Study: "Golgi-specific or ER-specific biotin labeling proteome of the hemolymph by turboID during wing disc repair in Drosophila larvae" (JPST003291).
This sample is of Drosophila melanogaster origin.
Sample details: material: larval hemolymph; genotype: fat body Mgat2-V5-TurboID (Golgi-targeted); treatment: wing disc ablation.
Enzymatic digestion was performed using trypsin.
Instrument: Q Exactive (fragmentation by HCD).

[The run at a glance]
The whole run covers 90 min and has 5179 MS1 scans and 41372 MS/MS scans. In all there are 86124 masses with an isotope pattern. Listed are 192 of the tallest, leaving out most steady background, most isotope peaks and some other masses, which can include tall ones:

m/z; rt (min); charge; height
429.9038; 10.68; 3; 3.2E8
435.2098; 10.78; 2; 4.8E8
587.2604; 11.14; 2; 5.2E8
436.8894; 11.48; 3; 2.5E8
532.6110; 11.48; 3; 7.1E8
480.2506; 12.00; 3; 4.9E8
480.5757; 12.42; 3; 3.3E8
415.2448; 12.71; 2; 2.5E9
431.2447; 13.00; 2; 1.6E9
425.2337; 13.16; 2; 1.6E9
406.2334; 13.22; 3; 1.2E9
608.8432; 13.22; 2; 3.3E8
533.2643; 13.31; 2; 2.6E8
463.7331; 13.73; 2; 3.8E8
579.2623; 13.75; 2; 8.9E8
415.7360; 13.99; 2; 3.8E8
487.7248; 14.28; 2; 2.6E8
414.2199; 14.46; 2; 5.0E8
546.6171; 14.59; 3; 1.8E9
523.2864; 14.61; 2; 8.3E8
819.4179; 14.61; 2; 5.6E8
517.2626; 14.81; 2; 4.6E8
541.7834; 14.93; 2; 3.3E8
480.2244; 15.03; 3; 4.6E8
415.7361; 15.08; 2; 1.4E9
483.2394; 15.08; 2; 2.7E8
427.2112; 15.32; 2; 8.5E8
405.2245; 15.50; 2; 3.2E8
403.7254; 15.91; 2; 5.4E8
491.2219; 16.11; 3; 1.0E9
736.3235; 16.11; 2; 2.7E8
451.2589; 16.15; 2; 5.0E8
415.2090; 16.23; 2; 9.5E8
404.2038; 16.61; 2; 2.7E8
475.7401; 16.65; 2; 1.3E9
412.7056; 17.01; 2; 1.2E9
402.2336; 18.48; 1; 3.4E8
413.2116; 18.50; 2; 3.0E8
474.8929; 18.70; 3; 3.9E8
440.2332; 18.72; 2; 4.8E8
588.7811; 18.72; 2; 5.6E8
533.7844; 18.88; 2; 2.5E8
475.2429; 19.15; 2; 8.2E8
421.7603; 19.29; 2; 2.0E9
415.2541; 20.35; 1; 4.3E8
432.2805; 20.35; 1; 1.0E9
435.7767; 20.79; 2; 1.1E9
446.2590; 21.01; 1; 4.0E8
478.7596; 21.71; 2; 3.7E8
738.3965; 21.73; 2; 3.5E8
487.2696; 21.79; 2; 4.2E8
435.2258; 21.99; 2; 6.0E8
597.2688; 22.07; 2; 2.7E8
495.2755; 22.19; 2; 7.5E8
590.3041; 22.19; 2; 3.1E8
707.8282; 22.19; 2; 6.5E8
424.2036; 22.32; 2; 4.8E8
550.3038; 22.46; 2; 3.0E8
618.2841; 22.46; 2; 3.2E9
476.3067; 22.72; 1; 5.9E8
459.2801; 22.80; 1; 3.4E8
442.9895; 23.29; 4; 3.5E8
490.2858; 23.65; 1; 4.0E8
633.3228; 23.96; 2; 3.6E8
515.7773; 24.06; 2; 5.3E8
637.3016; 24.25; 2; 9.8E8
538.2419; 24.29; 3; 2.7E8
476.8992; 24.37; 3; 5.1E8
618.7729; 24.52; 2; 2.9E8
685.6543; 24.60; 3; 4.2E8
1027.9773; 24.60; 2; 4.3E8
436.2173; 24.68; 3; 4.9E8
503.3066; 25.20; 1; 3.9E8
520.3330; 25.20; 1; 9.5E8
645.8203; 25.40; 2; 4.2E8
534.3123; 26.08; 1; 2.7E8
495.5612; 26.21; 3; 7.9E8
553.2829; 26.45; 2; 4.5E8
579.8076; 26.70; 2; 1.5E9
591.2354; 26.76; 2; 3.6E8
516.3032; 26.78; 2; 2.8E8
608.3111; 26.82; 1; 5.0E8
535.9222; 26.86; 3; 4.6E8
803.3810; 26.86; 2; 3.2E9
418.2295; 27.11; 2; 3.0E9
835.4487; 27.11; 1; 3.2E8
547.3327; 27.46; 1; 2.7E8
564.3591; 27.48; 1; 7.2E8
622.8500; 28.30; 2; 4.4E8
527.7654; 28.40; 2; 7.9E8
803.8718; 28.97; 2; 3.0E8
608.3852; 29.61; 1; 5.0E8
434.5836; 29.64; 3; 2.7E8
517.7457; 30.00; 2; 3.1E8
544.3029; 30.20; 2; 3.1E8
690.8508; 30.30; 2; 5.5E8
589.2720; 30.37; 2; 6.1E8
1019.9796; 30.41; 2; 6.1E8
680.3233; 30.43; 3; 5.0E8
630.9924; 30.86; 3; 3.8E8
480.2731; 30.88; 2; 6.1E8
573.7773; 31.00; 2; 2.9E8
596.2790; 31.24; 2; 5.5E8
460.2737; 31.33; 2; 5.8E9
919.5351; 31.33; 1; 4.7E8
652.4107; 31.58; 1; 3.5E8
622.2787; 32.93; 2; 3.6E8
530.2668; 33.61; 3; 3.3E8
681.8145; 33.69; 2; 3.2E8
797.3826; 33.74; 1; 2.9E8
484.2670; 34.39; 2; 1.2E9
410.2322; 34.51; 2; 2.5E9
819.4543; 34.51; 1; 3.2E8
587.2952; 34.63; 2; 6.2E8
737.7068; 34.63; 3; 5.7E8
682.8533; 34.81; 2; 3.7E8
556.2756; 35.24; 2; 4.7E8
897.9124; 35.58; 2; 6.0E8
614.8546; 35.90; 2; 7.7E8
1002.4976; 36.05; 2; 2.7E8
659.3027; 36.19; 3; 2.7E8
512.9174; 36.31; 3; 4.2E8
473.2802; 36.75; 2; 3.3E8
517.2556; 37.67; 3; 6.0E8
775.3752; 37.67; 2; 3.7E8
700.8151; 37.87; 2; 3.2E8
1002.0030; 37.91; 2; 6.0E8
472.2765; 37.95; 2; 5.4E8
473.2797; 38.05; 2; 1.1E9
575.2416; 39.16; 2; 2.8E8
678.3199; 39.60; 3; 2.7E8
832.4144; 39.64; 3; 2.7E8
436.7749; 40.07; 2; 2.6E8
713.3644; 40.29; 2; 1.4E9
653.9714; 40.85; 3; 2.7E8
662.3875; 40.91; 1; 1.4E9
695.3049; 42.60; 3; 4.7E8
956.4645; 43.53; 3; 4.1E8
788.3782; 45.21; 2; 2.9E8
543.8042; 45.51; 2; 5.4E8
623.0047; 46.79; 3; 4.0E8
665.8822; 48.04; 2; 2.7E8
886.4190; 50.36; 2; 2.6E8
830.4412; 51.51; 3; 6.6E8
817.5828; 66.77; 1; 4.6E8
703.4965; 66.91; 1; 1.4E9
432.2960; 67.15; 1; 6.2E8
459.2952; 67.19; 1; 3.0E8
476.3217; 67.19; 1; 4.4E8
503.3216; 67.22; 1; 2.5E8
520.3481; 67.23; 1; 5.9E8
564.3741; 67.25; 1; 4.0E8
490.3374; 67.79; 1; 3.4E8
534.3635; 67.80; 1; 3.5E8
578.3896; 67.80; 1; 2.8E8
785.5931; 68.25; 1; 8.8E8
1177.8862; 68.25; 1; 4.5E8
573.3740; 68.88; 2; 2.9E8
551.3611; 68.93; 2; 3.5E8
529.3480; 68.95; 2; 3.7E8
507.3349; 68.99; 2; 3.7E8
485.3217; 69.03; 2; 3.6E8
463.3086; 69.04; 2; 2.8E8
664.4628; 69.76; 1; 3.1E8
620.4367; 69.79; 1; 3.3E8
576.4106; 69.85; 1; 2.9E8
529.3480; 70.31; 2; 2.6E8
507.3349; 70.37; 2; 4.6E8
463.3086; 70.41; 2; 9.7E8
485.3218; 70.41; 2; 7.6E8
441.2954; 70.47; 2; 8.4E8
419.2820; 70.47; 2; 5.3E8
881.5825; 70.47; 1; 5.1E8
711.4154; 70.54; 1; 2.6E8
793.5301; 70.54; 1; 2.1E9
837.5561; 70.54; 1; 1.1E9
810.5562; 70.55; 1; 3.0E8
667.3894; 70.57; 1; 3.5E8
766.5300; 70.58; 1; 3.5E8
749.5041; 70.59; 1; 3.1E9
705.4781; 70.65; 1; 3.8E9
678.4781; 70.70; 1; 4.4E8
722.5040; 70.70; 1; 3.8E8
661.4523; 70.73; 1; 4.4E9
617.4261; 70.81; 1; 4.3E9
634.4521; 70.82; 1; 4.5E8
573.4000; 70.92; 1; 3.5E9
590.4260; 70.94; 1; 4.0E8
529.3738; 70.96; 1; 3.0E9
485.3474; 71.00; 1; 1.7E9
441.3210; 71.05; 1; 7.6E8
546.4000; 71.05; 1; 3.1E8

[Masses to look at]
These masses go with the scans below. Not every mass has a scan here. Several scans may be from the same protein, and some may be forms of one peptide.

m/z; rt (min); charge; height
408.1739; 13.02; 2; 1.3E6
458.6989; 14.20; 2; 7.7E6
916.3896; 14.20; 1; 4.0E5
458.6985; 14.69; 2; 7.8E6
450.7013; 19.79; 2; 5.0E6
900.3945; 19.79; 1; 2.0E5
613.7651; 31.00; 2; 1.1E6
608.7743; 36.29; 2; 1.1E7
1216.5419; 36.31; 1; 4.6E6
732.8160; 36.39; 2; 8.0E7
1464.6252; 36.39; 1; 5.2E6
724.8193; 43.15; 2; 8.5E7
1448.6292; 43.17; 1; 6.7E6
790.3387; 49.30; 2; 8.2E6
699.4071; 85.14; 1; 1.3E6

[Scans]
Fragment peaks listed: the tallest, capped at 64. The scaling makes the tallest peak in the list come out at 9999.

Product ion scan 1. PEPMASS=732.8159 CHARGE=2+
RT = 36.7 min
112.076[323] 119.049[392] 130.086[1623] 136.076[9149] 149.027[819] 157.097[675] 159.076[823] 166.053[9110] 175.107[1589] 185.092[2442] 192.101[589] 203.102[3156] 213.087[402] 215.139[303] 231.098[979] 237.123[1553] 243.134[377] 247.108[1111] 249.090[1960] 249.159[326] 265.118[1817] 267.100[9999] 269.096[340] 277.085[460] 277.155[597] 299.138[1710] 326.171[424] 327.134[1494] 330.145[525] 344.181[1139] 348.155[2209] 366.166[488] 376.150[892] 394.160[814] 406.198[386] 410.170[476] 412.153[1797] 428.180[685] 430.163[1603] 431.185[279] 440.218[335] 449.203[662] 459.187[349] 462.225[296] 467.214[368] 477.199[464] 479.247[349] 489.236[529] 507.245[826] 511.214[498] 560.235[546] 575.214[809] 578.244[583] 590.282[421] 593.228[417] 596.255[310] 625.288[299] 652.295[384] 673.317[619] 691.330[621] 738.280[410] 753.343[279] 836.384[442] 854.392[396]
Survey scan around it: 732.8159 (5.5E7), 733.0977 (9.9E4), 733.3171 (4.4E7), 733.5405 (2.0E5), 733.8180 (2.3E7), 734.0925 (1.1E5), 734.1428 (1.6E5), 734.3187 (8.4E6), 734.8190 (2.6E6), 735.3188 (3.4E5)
Annotated peaks:
136.076 immonium Y
166.053 y1
175.107 a2
185.092 b2-H2O
203.102 b2
213.087 internal TE-H2O
215.139 internal EL-CO
231.098 internal TE
237.123 internal TY-CO
243.134 internal EL
247.108 internal TY-H2O
249.090 y2-H2O
249.159 internal LY-CO
265.118 internal TY
267.100 y2
277.155 internal LY
299.138 internal YY-CO
326.171 internal TEL-H2O
327.134 internal YY
344.181 internal TEL
348.155 b3-H2O
366.166 b3
376.150 internal YTE-H2O
394.160 internal YTE
406.198 internal ELY
410.170 internal YYT-H2O
412.153 y3-H2O
428.180 internal YYT
430.163 y3
440.218 internal LYY
449.203 b4-H2O
467.214 b4
507.245 internal YTEL
575.214 y4-H2O
578.244 b5-H2O
593.228 y4
596.255 b5
691.330 b6-H2O
738.280 y5-H2O
854.392 b7-H2O
Candidate peptides:
- TTYTELYYYTM(ox) - 0.99
From: Larval serum protein 1 alpha chain (Lsp1alpha, P11995) (or a close relative)

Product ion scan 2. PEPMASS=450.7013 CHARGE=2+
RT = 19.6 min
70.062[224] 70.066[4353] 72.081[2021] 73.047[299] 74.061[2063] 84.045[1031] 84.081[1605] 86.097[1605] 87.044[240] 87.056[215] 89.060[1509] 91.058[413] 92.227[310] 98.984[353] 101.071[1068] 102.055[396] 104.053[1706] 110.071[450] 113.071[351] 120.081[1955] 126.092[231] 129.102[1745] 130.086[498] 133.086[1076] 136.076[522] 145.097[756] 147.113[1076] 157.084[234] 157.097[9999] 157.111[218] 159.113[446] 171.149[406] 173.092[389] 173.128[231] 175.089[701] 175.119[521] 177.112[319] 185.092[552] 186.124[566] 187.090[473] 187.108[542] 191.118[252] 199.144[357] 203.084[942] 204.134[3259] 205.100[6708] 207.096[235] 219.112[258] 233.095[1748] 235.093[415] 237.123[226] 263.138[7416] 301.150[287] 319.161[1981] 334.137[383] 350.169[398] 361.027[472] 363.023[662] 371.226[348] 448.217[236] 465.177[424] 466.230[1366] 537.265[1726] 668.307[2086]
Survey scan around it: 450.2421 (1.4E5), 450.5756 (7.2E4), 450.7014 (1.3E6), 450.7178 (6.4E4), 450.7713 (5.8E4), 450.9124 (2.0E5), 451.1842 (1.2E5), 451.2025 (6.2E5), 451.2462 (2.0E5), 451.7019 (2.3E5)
Annotated peaks:
74.061 a1
84.081 immonium K-NH3
104.053 immonium M
120.081 immonium F
129.102 y1-H2O
130.086 y1-NH3
147.113 y1
186.124 y2-H2O
187.108 y2-NH3
204.134 y2
205.100 a2
233.095 b2
301.150 y3-H2O
319.161 y3
334.137 internal AFD
448.217 y4-H2O
465.177 internal MAFD
466.230 y4
537.265 y5
668.307 y6
Candidate peptides:
- TMMAFDGK - 0.99
From: Larval serum protein 1 alpha chain (Lsp1alpha, P11995) (or a close relative)

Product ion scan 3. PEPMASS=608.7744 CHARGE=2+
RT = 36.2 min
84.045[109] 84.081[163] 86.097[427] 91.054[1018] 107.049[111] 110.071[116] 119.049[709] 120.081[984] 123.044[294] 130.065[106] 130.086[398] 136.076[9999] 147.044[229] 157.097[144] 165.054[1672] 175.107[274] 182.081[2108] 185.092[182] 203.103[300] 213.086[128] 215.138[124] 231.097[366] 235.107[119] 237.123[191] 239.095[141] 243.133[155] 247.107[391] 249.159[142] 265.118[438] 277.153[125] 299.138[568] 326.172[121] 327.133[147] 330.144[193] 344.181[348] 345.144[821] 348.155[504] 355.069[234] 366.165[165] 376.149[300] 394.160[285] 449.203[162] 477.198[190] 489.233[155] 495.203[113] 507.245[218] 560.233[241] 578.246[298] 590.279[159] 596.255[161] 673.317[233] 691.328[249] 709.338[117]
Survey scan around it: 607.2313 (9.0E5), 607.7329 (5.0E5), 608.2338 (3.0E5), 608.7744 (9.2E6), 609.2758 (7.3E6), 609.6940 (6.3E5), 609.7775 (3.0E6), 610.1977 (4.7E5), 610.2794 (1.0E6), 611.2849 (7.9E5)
Compared with scan 1, the neutral mass is about 248.08 Da lighter. Recurring here: that scan's b2, b3 and b5. Moved by the same mass: scan 1's y3 to 182.081 (y1 here), y4 to 345.144 (y2 here).
Annotated peaks:
84.045 immonium E-H2O
86.097 immonium L/I
136.076 immonium Y
175.107 a2
182.081 y1
185.092 b2-H2O
203.103 b2
213.086 internal TE-H2O
215.138 internal EL-CO
231.097 internal TE
237.123 internal TY-CO
243.133 internal EL
247.107 internal TY-H2O
249.159 internal LY-CO
265.118 internal TY
277.153 internal LY
326.172 internal TEL-H2O
327.133 y2-H2O
344.181 internal TEL
345.144 y2
348.155 b3-H2O
366.165 b3
376.149 internal YTE-H2O
394.160 internal YTE
449.203 b4-H2O
507.245 internal YTEL
578.246 b5-H2O
596.255 b5
691.328 b6-H2O
709.338 b6
Candidate peptides:
- TTYTELYYY - 0.99
From: Larval serum protein 1 alpha chain (Lsp1alpha, P11995) (or a close relative)

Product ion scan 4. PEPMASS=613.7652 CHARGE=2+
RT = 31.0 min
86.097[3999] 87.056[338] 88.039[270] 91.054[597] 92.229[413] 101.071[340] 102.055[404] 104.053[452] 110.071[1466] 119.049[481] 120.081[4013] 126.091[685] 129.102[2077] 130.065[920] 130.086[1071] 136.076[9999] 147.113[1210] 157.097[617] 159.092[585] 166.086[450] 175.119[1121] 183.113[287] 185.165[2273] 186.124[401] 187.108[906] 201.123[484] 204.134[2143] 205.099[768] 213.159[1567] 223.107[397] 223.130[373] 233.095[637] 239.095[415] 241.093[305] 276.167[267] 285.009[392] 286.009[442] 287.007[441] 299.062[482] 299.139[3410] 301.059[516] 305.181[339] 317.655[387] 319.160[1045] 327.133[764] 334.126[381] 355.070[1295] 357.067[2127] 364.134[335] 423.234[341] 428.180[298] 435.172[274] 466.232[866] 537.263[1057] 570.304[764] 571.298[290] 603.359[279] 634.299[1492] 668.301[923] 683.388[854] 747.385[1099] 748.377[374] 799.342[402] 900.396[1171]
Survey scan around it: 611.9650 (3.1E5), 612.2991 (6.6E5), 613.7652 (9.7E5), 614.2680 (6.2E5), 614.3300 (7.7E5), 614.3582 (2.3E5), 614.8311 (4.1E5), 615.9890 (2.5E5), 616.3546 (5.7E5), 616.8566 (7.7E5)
Against scan 2, this peptide measures about 326.13 Da heavier. Recurring here: that scan's y1, y2, y3, y4, y5 and y6.
Annotated peaks:
88.039 immonium D
104.053 immonium M
120.081 immonium F
129.102 y1-H2O
130.086 y1-NH3
136.076 immonium Y
147.113 y1
186.124 y2-H2O
187.108 y2-NH3
204.134 y2
205.099 internal TM-CO
233.095 internal TM
299.139 a2
319.160 y3
327.133 b2
334.126 internal MMA
364.134 internal TMM
428.180 b3
435.172 internal TMMA
466.232 y4
537.263 y5
668.301 y6
799.342 y7
900.396 y8
Candidate peptides:
- YYTMMAFDGK - 0.99
From: Larval serum protein 1 alpha chain (Lsp1alpha, P11995) (or a close relative)

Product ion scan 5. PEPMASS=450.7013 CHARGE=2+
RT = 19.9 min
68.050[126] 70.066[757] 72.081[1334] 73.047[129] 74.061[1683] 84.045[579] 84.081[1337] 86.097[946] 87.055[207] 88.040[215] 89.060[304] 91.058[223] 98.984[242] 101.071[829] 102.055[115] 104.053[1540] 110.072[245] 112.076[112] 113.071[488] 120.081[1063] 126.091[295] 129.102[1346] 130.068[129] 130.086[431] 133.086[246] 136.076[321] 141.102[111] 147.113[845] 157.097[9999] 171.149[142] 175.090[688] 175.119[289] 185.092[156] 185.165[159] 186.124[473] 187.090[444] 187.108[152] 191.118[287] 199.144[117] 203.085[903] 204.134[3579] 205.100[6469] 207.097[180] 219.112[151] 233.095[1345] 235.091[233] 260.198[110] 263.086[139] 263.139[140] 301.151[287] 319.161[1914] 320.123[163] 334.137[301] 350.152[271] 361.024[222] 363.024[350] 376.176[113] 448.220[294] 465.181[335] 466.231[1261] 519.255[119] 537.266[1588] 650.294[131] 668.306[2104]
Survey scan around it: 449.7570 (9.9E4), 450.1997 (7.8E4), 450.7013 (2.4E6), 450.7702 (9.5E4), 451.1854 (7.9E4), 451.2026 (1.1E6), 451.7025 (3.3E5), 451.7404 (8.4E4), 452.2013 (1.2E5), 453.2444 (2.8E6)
Same precursor as scan 2 and at about the same time. The peaks in common include that scan's b2, y1, y2, y3, y4, y5 and y6.
Annotated peaks:
74.061 a1
84.081 immonium K-NH3
88.040 immonium D
104.053 immonium M
120.081 immonium F
129.102 y1-H2O
130.086 y1-NH3
147.113 y1
175.090 internal MA-CO
186.124 y2-H2O
187.108 y2-NH3
191.118 internal AF-CO
203.085 internal MA
204.134 y2
205.100 a2
219.112 internal AF
233.095 b2
235.091 internal MM-CO
263.086 internal MM
301.151 y3-H2O
319.161 y3
320.123 internal FDG
334.137 internal AFD
350.152 internal MAF
448.220 y4-H2O
465.181 internal MAFD
466.231 y4
519.255 y5-H2O
537.266 y5
650.294 y6-H2O
668.306 y6
Candidate peptides:
- TMMAFDGK - 0.99
From: Larval serum protein 1 alpha chain (Lsp1alpha, P11995) (or a close relative)

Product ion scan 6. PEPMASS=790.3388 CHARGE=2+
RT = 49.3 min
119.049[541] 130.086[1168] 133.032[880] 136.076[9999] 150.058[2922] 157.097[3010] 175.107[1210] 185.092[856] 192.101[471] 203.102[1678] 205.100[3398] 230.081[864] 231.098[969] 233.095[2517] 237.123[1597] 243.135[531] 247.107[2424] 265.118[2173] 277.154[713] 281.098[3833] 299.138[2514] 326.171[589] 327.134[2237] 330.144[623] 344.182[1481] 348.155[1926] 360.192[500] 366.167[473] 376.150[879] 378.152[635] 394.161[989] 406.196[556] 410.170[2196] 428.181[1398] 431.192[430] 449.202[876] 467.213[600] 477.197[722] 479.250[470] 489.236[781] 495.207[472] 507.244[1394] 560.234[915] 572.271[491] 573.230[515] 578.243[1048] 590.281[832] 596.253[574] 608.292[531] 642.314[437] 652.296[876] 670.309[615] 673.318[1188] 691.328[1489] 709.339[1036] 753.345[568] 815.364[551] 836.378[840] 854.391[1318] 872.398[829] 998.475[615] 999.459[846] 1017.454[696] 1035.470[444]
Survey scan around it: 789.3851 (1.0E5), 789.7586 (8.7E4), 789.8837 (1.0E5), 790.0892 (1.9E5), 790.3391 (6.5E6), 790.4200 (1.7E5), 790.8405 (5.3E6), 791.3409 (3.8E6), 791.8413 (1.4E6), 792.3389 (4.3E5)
Against scan 3, this peptide measures about 363.13 Da heavier. The peaks in common include scan 3's b2, b3, b5 and b6.
Annotated peaks:
136.076 immonium Y
150.058 y1
175.107 a2
185.092 b2-H2O
203.102 b2
281.098 y2
326.171 internal TEL-H2O
344.182 internal TEL
348.155 b3-H2O
366.167 b3
376.150 internal YTE-H2O
394.161 internal YTE
406.196 internal ELY
410.170 internal YYT-H2O
428.181 internal YYT
449.202 b4-H2O
467.213 b4
495.207 internal TYTE
507.244 internal YTEL
578.243 b5-H2O
596.253 b5
691.328 b6-H2O
709.339 b6
854.391 b7-H2O
872.398 b7
1017.454 b8-H2O
1035.470 b8
Candidate peptides:
- TTYTELYYYTMM - 0.99
From: Larval serum protein 1 alpha chain (Lsp1alpha, P11995) (or a close relative)

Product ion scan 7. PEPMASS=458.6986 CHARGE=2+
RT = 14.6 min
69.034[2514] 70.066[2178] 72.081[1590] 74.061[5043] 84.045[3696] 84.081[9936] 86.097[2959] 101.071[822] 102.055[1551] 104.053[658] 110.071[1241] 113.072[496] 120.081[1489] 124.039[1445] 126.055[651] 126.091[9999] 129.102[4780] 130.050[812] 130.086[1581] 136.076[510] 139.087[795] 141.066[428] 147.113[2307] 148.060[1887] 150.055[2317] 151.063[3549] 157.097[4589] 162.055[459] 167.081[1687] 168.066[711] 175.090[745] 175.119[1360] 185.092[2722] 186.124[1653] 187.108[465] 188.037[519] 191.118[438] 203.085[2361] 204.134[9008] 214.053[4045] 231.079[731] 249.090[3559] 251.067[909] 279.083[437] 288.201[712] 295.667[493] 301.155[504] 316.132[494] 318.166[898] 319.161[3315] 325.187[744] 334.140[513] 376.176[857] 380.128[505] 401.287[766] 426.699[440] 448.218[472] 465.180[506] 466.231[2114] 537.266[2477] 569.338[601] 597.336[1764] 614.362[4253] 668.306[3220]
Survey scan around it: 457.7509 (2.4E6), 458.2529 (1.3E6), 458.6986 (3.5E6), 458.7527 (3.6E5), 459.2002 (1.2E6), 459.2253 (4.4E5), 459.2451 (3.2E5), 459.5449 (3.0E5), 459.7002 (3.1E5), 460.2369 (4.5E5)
Against scan 2, the neutral mass is about 15.99 Da heavier. Recurring here: that scan's y1, y2, y3, y4, y5 and y6. Moved by the same mass: that scan's b2 to 249.090.
Annotated peaks:
74.061 a1
84.081 immonium K-NH3
104.053 immonium M
120.081 immonium F
129.102 y1-H2O
130.086 y1-NH3
147.113 y1
185.092 b2-CH4SO
186.124 y2-H2O
187.108 y2-NH3
204.134 y2
231.079 b2-H2O
249.090 b2
316.132 b3-CH4SO
319.161 y3
334.140 internal AFD
380.128 b3
426.699 p-CH4SO²⁺
448.218 y4-H2O
465.180 internal MAFD
466.231 y4
537.266 y5
668.306 y6
Candidate peptides:
- TM(ox)MAFDGK - 0.99
From: Larval serum protein 1 alpha chain (Lsp1alpha, P11995) (or a close relative)

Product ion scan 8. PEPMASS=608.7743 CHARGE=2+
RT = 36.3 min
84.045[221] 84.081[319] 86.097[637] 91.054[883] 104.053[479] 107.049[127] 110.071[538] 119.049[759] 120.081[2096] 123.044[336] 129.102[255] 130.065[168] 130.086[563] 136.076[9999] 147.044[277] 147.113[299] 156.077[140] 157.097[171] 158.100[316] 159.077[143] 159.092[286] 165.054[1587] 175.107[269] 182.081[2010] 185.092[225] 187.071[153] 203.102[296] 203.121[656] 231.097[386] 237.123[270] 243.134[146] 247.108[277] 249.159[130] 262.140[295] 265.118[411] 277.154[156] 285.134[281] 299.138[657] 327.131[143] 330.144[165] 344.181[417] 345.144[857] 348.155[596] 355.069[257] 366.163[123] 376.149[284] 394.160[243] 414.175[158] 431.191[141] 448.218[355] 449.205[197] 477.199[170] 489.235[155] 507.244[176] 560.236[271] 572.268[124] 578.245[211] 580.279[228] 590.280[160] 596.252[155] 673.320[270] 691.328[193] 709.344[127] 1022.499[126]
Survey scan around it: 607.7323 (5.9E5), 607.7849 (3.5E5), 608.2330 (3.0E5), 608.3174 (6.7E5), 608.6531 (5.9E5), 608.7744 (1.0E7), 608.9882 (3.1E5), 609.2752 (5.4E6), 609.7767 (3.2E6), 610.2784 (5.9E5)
Same precursor as scan 3 and at about the same time. Shared peaks include scan 3's b2, b3, b5, b6, y1 and y2.
Annotated peaks:
84.045 immonium E-H2O
86.097 immonium L/I
136.076 immonium Y
175.107 a2
182.081 y1
185.092 b2-H2O
203.102 b2
231.097 internal TE
237.123 internal TY-CO
243.134 internal EL
247.108 internal TY-H2O
249.159 internal LY-CO
265.118 internal TY
277.154 internal LY
327.131 y2-H2O
344.181 internal TEL
345.144 y2
348.155 b3-H2O
366.163 b3
376.149 internal YTE-H2O
394.160 internal YTE
449.205 b4-H2O
507.244 internal YTEL
578.245 b5-H2O
596.252 b5
691.328 b6-H2O
709.344 b6
Candidate peptides:
- TTYTELYYY - 0.99
From: Larval serum protein 1 alpha chain (Lsp1alpha, P11995) (or a close relative)

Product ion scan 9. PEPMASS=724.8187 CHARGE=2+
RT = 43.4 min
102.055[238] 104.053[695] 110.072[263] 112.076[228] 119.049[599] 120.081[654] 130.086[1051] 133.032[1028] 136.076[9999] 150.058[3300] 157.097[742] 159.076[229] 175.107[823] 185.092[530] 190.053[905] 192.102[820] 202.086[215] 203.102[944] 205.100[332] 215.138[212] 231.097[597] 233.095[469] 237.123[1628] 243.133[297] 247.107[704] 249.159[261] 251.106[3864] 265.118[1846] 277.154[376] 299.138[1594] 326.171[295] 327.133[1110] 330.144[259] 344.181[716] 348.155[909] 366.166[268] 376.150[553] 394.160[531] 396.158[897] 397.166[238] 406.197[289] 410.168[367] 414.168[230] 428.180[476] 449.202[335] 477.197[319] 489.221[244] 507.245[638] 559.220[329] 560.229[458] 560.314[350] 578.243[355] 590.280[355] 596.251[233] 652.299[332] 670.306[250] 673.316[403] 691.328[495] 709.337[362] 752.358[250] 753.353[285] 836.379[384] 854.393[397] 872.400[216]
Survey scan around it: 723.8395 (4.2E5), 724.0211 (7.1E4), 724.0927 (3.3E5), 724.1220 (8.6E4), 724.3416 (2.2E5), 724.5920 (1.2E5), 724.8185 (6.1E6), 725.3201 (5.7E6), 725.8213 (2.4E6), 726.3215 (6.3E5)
Against scan 1, this peptide measures about 15.99 Da lighter. The peaks in common include that scan's b2, b3 and b5. Moved by the same mass: scan 1's y1 to 150.058, y2 to 251.106, y3 to 414.168.
Annotated peaks:
102.055 immonium E
104.053 immonium M
136.076 immonium Y
150.058 y1
175.107 a2
185.092 b2-H2O
203.102 b2
215.138 internal EL-CO
231.097 internal TE
233.095 y2-H2O
237.123 internal TY-CO
243.133 internal EL
247.107 internal TY-H2O
249.159 internal LY-CO
251.106 y2
265.118 internal TY
277.154 internal LY
299.138 internal YY-CO
326.171 internal TEL-H2O
327.133 internal YY
344.181 internal TEL
348.155 b3-H2O
366.166 b3
376.150 internal YTE-H2O
394.160 internal YTE
396.158 y3-H2O
406.197 internal ELY
410.168 internal YYT-H2O
414.168 y3
428.180 internal YYT
449.202 b4-H2O
507.245 internal YTEL
559.220 y4-H2O
578.243 b5-H2O
596.251 b5
691.328 b6-H2O
709.337 b6
854.393 b7-H2O
872.400 b7
Candidate peptides:
- TTYTELYYYTM - 0.99
From: Larval serum protein 1 alpha chain (Lsp1alpha, P11995) (or a close relative)

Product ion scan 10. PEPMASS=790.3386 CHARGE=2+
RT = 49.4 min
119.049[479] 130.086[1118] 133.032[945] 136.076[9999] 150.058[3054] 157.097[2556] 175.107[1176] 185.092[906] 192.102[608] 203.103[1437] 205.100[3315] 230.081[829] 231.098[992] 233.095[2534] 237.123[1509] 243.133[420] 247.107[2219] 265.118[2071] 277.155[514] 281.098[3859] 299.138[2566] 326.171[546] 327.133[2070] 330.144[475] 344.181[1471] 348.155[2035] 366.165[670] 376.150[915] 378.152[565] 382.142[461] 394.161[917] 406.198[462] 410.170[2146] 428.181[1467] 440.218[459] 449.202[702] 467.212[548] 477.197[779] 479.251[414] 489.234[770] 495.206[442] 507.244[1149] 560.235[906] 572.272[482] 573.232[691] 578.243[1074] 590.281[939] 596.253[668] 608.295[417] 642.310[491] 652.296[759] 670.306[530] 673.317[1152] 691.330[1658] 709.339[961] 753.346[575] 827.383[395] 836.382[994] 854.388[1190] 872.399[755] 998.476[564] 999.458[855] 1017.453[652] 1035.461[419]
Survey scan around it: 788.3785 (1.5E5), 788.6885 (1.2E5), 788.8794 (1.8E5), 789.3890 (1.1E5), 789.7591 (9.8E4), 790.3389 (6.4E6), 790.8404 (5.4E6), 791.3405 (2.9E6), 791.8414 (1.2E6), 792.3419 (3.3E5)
The same precursor as scan 6 and at about the same time. Shared peaks include scan 6's b3, b4, b5, b6, b7, b8, y1 and y2.
Annotated peaks:
136.076 immonium Y
150.058 y1
175.107 a2
185.092 b2-H2O
203.103 b2
205.100 internal TM-CO
231.098 internal TE
233.095 internal TM
237.123 internal TY-CO
243.133 internal EL
247.107 internal TY-H2O
265.118 internal TY
277.155 internal LY
281.098 y2
299.138 internal YY-CO
326.171 internal TEL-H2O
327.133 internal YY
344.181 internal TEL
348.155 b3-H2O
366.165 b3
376.150 internal YTE-H2O
382.142 y3
394.161 internal YTE
406.198 internal ELY
410.170 internal YYT-H2O
428.181 internal YYT
440.218 internal LYY
449.202 b4-H2O
467.212 b4
495.206 internal TYTE
507.244 internal YTEL
578.243 b5-H2O
596.253 b5
691.330 b6-H2O
709.339 b6
854.388 b7-H2O
872.399 b7
1017.453 b8-H2O
1035.461 b8
Candidate peptides:
- TTYTELYYYTMM - 0.99
From: Larval serum protein 1 alpha chain (Lsp1alpha, P11995) (or a close relative)

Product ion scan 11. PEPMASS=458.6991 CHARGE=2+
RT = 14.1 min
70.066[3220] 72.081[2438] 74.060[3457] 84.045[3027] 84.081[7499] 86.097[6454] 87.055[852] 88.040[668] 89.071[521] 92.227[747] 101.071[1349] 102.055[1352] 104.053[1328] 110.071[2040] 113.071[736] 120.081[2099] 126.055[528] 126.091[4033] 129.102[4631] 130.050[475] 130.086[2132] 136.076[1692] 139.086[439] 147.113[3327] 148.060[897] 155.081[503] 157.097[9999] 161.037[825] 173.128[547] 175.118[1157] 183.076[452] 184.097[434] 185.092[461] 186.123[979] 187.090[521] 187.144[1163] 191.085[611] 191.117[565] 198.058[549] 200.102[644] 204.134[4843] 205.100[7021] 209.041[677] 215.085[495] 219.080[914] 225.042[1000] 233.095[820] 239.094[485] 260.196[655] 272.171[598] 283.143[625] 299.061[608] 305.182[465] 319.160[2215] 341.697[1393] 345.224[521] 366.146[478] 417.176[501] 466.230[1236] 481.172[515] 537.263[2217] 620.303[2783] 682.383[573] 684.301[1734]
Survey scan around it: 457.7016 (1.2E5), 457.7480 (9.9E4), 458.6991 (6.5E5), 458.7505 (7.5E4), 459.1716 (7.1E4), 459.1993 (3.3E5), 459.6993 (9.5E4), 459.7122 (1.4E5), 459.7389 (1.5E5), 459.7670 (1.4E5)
The same precursor as scan 7. A modification may sit on another residue here, which would move the fragments between the two sites. Shared peaks include scan 7's y1, y2, y3, y4 and y5.
Annotated peaks:
74.060 a1
84.081 immonium K-NH3
88.040 immonium D
104.053 immonium M
120.081 immonium F
129.102 y1-H2O
130.086 y1-NH3
147.113 y1
186.123 y2-H2O
204.134 y2
205.100 a2
215.085 b2-H2O
233.095 b2
319.160 y3
366.146 internal M(ox)AF
466.230 y4
481.172 internal M(ox)AFD
537.263 y5
620.303 y6-CH4SO
684.301 y6
Candidate peptides:
- TMM(ox)AFDGK - 0.99
From: Larval serum protein 1 alpha chain (Lsp1alpha, P11995) (or a close relative)

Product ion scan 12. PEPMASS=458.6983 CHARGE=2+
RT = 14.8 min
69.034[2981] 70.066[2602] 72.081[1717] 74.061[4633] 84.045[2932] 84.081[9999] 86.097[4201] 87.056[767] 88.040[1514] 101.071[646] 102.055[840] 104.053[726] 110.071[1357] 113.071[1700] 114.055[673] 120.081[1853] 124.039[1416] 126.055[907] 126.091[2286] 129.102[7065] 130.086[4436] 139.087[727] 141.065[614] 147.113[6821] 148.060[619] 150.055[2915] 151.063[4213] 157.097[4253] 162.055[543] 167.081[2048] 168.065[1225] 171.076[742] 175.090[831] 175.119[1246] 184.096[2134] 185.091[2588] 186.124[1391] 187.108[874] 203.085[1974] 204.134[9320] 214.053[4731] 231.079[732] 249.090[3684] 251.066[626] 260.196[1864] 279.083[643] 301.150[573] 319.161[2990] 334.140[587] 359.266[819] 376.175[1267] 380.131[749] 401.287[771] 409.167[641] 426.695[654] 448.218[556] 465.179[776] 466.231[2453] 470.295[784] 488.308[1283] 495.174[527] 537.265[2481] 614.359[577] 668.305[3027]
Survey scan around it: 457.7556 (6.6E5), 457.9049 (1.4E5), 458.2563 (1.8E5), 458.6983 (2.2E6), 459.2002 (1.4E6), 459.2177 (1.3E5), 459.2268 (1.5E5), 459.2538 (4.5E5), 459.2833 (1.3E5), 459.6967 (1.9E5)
Same precursor as scan 7 and at about the same time. Recurring here: that scan's b2, b3, y1, y2, y3, y4, y5 and y6.
Annotated peaks:
74.061 a1
84.081 immonium K-NH3
88.040 immonium D
104.053 immonium M
120.081 immonium F
129.102 y1-H2O
130.086 y1-NH3
147.113 y1
185.091 b2-CH4SO
186.124 y2-H2O
187.108 y2-NH3
204.134 y2
231.079 b2-H2O
249.090 b2
301.150 y3-H2O
319.161 y3
334.140 internal AFD
380.131 b3
448.218 y4-H2O
465.179 internal MAFD
466.231 y4
537.265 y5
668.305 y6
Candidate peptides:
- TM(ox)MAFDGK - 0.99
From: Larval serum protein 1 alpha chain (Lsp1alpha, P11995) (or a close relative)

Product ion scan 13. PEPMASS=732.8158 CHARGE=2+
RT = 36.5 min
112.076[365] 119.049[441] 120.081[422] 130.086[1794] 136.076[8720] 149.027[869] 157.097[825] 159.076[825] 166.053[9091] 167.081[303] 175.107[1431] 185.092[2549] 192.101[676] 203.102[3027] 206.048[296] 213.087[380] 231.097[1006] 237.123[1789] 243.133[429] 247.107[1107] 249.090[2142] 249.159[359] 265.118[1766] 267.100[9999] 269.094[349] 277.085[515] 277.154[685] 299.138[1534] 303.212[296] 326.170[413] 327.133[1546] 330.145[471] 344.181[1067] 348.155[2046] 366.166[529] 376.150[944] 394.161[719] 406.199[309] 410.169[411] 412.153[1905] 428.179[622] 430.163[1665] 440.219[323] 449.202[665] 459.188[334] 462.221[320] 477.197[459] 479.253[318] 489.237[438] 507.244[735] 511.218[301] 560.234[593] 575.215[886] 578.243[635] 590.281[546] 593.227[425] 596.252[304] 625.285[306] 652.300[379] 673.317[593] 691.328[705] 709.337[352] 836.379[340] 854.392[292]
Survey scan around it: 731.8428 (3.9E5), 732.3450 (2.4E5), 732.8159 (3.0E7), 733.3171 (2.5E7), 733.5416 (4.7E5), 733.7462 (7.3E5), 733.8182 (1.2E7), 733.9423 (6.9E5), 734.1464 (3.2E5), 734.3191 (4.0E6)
The same precursor as scan 1 and at about the same time. Shared peaks include that scan's b2, b3, b5, y1, y2, y3 and y4.
Annotated peaks:
136.076 immonium Y
166.053 y1
175.107 a2
185.092 b2-H2O
203.102 b2
213.087 internal TE-H2O
231.097 internal TE
237.123 internal TY-CO
243.133 internal EL
247.107 internal TY-H2O
249.090 y2-H2O
249.159 internal LY-CO
265.118 internal TY
267.100 y2
277.154 internal LY
299.138 internal YY-CO
326.170 internal TEL-H2O
327.133 internal YY
344.181 internal TEL
348.155 b3-H2O
366.166 b3
376.150 internal YTE-H2O
394.161 internal YTE
406.199 internal ELY
410.169 internal YYT-H2O
412.153 y3-H2O
428.179 internal YYT
430.163 y3
440.219 internal LYY
449.202 b4-H2O
507.244 internal YTEL
575.215 y4-H2O
578.243 b5-H2O
593.227 y4
596.252 b5
691.328 b6-H2O
709.337 b6
854.392 b7-H2O
Candidate peptides:
- TTYTELYYYTM(ox) - 0.99
From: Larval serum protein 1 alpha chain (Lsp1alpha, P11995) (or a close relative)

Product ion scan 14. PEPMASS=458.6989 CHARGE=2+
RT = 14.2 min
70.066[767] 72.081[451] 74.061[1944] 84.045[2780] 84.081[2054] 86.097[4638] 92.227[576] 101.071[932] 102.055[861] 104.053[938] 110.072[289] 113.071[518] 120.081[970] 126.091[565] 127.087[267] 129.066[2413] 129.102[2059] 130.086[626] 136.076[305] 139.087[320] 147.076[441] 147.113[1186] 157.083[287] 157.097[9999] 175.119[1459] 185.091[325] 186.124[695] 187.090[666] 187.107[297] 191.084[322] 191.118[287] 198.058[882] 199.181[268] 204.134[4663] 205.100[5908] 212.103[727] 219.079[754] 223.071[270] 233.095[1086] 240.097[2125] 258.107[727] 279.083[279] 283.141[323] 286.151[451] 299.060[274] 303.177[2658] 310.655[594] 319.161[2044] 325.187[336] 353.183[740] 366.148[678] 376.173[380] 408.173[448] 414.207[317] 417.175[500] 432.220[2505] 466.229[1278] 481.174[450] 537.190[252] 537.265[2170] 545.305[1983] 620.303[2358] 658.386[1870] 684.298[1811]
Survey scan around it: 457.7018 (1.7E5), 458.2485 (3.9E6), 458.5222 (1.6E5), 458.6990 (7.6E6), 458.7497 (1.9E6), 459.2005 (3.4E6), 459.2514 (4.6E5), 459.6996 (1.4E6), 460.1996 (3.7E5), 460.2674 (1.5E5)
The same precursor as scan 11 and at about the same time. Recurring here: that scan's b2, y1, y2, y3, y4, y5 and y6.
Annotated peaks:
74.061 a1
84.081 immonium K-NH3
104.053 immonium M
120.081 immonium F
129.102 y1-H2O
130.086 y1-NH3
147.113 y1
186.124 y2-H2O
187.107 y2-NH3
204.134 y2
205.100 a2
233.095 b2
319.161 y3
366.148 internal M(ox)AF
376.173 y7-CH4SO²⁺
408.173 y7²⁺
466.229 y4
481.174 internal M(ox)AFD
537.265 y5
620.303 y6-CH4SO
684.298 y6
Candidate peptides:
- TMM(ox)AFDGK - 0.99
From: Larval serum protein 1 alpha chain (Lsp1alpha, P11995) (or a close relative)

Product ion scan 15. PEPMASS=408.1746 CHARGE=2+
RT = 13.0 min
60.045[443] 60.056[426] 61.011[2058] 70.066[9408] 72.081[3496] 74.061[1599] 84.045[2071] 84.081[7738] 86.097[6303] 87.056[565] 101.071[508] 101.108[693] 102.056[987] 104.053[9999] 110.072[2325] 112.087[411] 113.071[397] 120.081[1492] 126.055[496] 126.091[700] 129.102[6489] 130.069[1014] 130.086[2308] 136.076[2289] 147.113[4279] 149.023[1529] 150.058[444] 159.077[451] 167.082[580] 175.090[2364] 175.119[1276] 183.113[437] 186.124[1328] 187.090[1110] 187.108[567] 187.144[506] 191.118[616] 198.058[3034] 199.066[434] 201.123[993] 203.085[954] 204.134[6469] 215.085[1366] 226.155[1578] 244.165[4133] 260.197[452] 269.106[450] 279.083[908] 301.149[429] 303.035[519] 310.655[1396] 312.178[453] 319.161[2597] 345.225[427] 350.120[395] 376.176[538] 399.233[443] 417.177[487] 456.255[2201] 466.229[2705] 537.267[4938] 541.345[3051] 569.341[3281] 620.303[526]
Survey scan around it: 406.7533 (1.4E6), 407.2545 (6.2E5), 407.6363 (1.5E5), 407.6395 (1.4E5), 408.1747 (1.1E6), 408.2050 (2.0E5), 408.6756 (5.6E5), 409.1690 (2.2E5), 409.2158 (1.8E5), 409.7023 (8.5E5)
Relative to scan 12, this peptide measures about 101.05 Da lighter. The peaks in common include scan 12's y1, y2, y3, y4 and y5. Shifted by that mass: that scan's b3 to 279.083 (b2 here).
Annotated peaks:
84.081 immonium K-NH3
101.108 immonium K
104.053 immonium M
120.081 immonium F
129.102 y1-H2O
130.086 y1-NH3
147.113 y1
186.124 y2-H2O
187.108 y2-NH3
204.134 y2
215.085 b2-CH4SO
279.083 b2
301.149 y3-H2O
319.161 y3
350.120 b3
376.176 p-CH4SO²⁺
466.229 y4
537.267 y5
Candidate peptides:
- M(ox)MAFDGK - 0.70
- MM(ox)AFDGK - 0.25
From: Larval serum protein 1 alpha chain (Lsp1alpha, P11995) (or a close relative)

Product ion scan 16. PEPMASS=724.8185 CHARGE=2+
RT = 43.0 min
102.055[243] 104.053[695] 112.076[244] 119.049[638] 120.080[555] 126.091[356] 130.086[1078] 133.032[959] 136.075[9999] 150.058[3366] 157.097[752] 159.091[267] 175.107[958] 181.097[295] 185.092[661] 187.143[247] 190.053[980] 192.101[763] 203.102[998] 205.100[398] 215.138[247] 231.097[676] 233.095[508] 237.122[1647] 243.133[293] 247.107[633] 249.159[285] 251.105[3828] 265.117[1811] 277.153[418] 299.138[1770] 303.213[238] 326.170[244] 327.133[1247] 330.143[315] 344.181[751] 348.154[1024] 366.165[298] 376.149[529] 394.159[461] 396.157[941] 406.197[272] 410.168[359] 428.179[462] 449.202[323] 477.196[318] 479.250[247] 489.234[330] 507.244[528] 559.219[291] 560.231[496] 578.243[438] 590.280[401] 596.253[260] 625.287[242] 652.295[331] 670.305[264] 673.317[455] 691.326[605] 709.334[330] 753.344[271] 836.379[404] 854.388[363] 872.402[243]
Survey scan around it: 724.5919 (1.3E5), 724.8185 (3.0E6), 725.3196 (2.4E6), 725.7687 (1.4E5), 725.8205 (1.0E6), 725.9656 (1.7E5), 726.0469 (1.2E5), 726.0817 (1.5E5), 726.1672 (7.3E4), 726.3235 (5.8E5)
Same precursor as scan 9 and at about the same time. Recurring here: that scan's b2, b3, b5, b6, b7, y1 and y2.
Annotated peaks:
102.055 immonium E
104.053 immonium M
136.075 immonium Y
150.058 y1
175.107 a2
185.092 b2-H2O
203.102 b2
215.138 internal EL-CO
231.097 internal TE
233.095 y2-H2O
237.122 internal TY-CO
243.133 internal EL
247.107 internal TY-H2O
249.159 internal LY-CO
251.105 y2
265.117 internal TY
277.153 internal LY
299.138 internal YY-CO
326.170 internal TEL-H2O
327.133 internal YY
344.181 internal TEL
348.154 b3-H2O
366.165 b3
376.149 internal YTE-H2O
394.159 internal YTE
396.157 y3-H2O
406.197 internal ELY
410.168 internal YYT-H2O
428.179 internal YYT
449.202 b4-H2O
507.244 internal YTEL
559.219 y4-H2O
578.243 b5-H2O
596.253 b5
691.326 b6-H2O
709.334 b6
854.388 b7-H2O
872.402 b7
Candidate peptides:
- TTYTELYYYTM - 0.99
From: Larval serum protein 1 alpha chain (Lsp1alpha, P11995) (or a close relative)

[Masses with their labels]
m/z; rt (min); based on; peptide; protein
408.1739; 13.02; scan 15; M(ox)MAFDGK (site uncertain); Lsp1alpha (or a close relative)
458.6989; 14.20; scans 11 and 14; TMM(ox)AFDGK; Lsp1alpha (or a close relative)
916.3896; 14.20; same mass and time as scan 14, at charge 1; TMM(ox)AFDGK; Lsp1alpha (or a close relative)
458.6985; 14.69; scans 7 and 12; TM(ox)MAFDGK; Lsp1alpha (or a close relative)
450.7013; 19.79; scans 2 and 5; TMMAFDGK; Lsp1alpha (or a close relative)
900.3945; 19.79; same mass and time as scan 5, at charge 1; TMMAFDGK; Lsp1alpha (or a close relative)
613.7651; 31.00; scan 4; YYTMMAFDGK; Lsp1alpha (or a close relative)
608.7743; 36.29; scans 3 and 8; TTYTELYYY; Lsp1alpha (or a close relative)
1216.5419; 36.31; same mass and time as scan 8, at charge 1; TTYTELYYY; Lsp1alpha (or a close relative)
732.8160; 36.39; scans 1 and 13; TTYTELYYYTM(ox); Lsp1alpha (or a close relative)
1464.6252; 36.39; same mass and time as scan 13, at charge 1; TTYTELYYYTM(ox); Lsp1alpha (or a close relative)
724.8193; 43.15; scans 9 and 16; TTYTELYYYTM; Lsp1alpha (or a close relative)
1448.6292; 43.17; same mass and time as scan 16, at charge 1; TTYTELYYYTM; Lsp1alpha (or a close relative)
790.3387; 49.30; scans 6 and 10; TTYTELYYYTMM; Lsp1alpha (or a close relative)
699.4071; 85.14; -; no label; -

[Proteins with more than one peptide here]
- Scans 1, 2, 3, 4, 5, 6, 7, 8, 9, 10, 11, 12, 13, 14, 15 and 16: 6 peptides of Larval serum protein 1 alpha chain (Lsp1alpha, P11995). These scans cover residues 669-685 of its 816 residues. Each could also come from a close relative.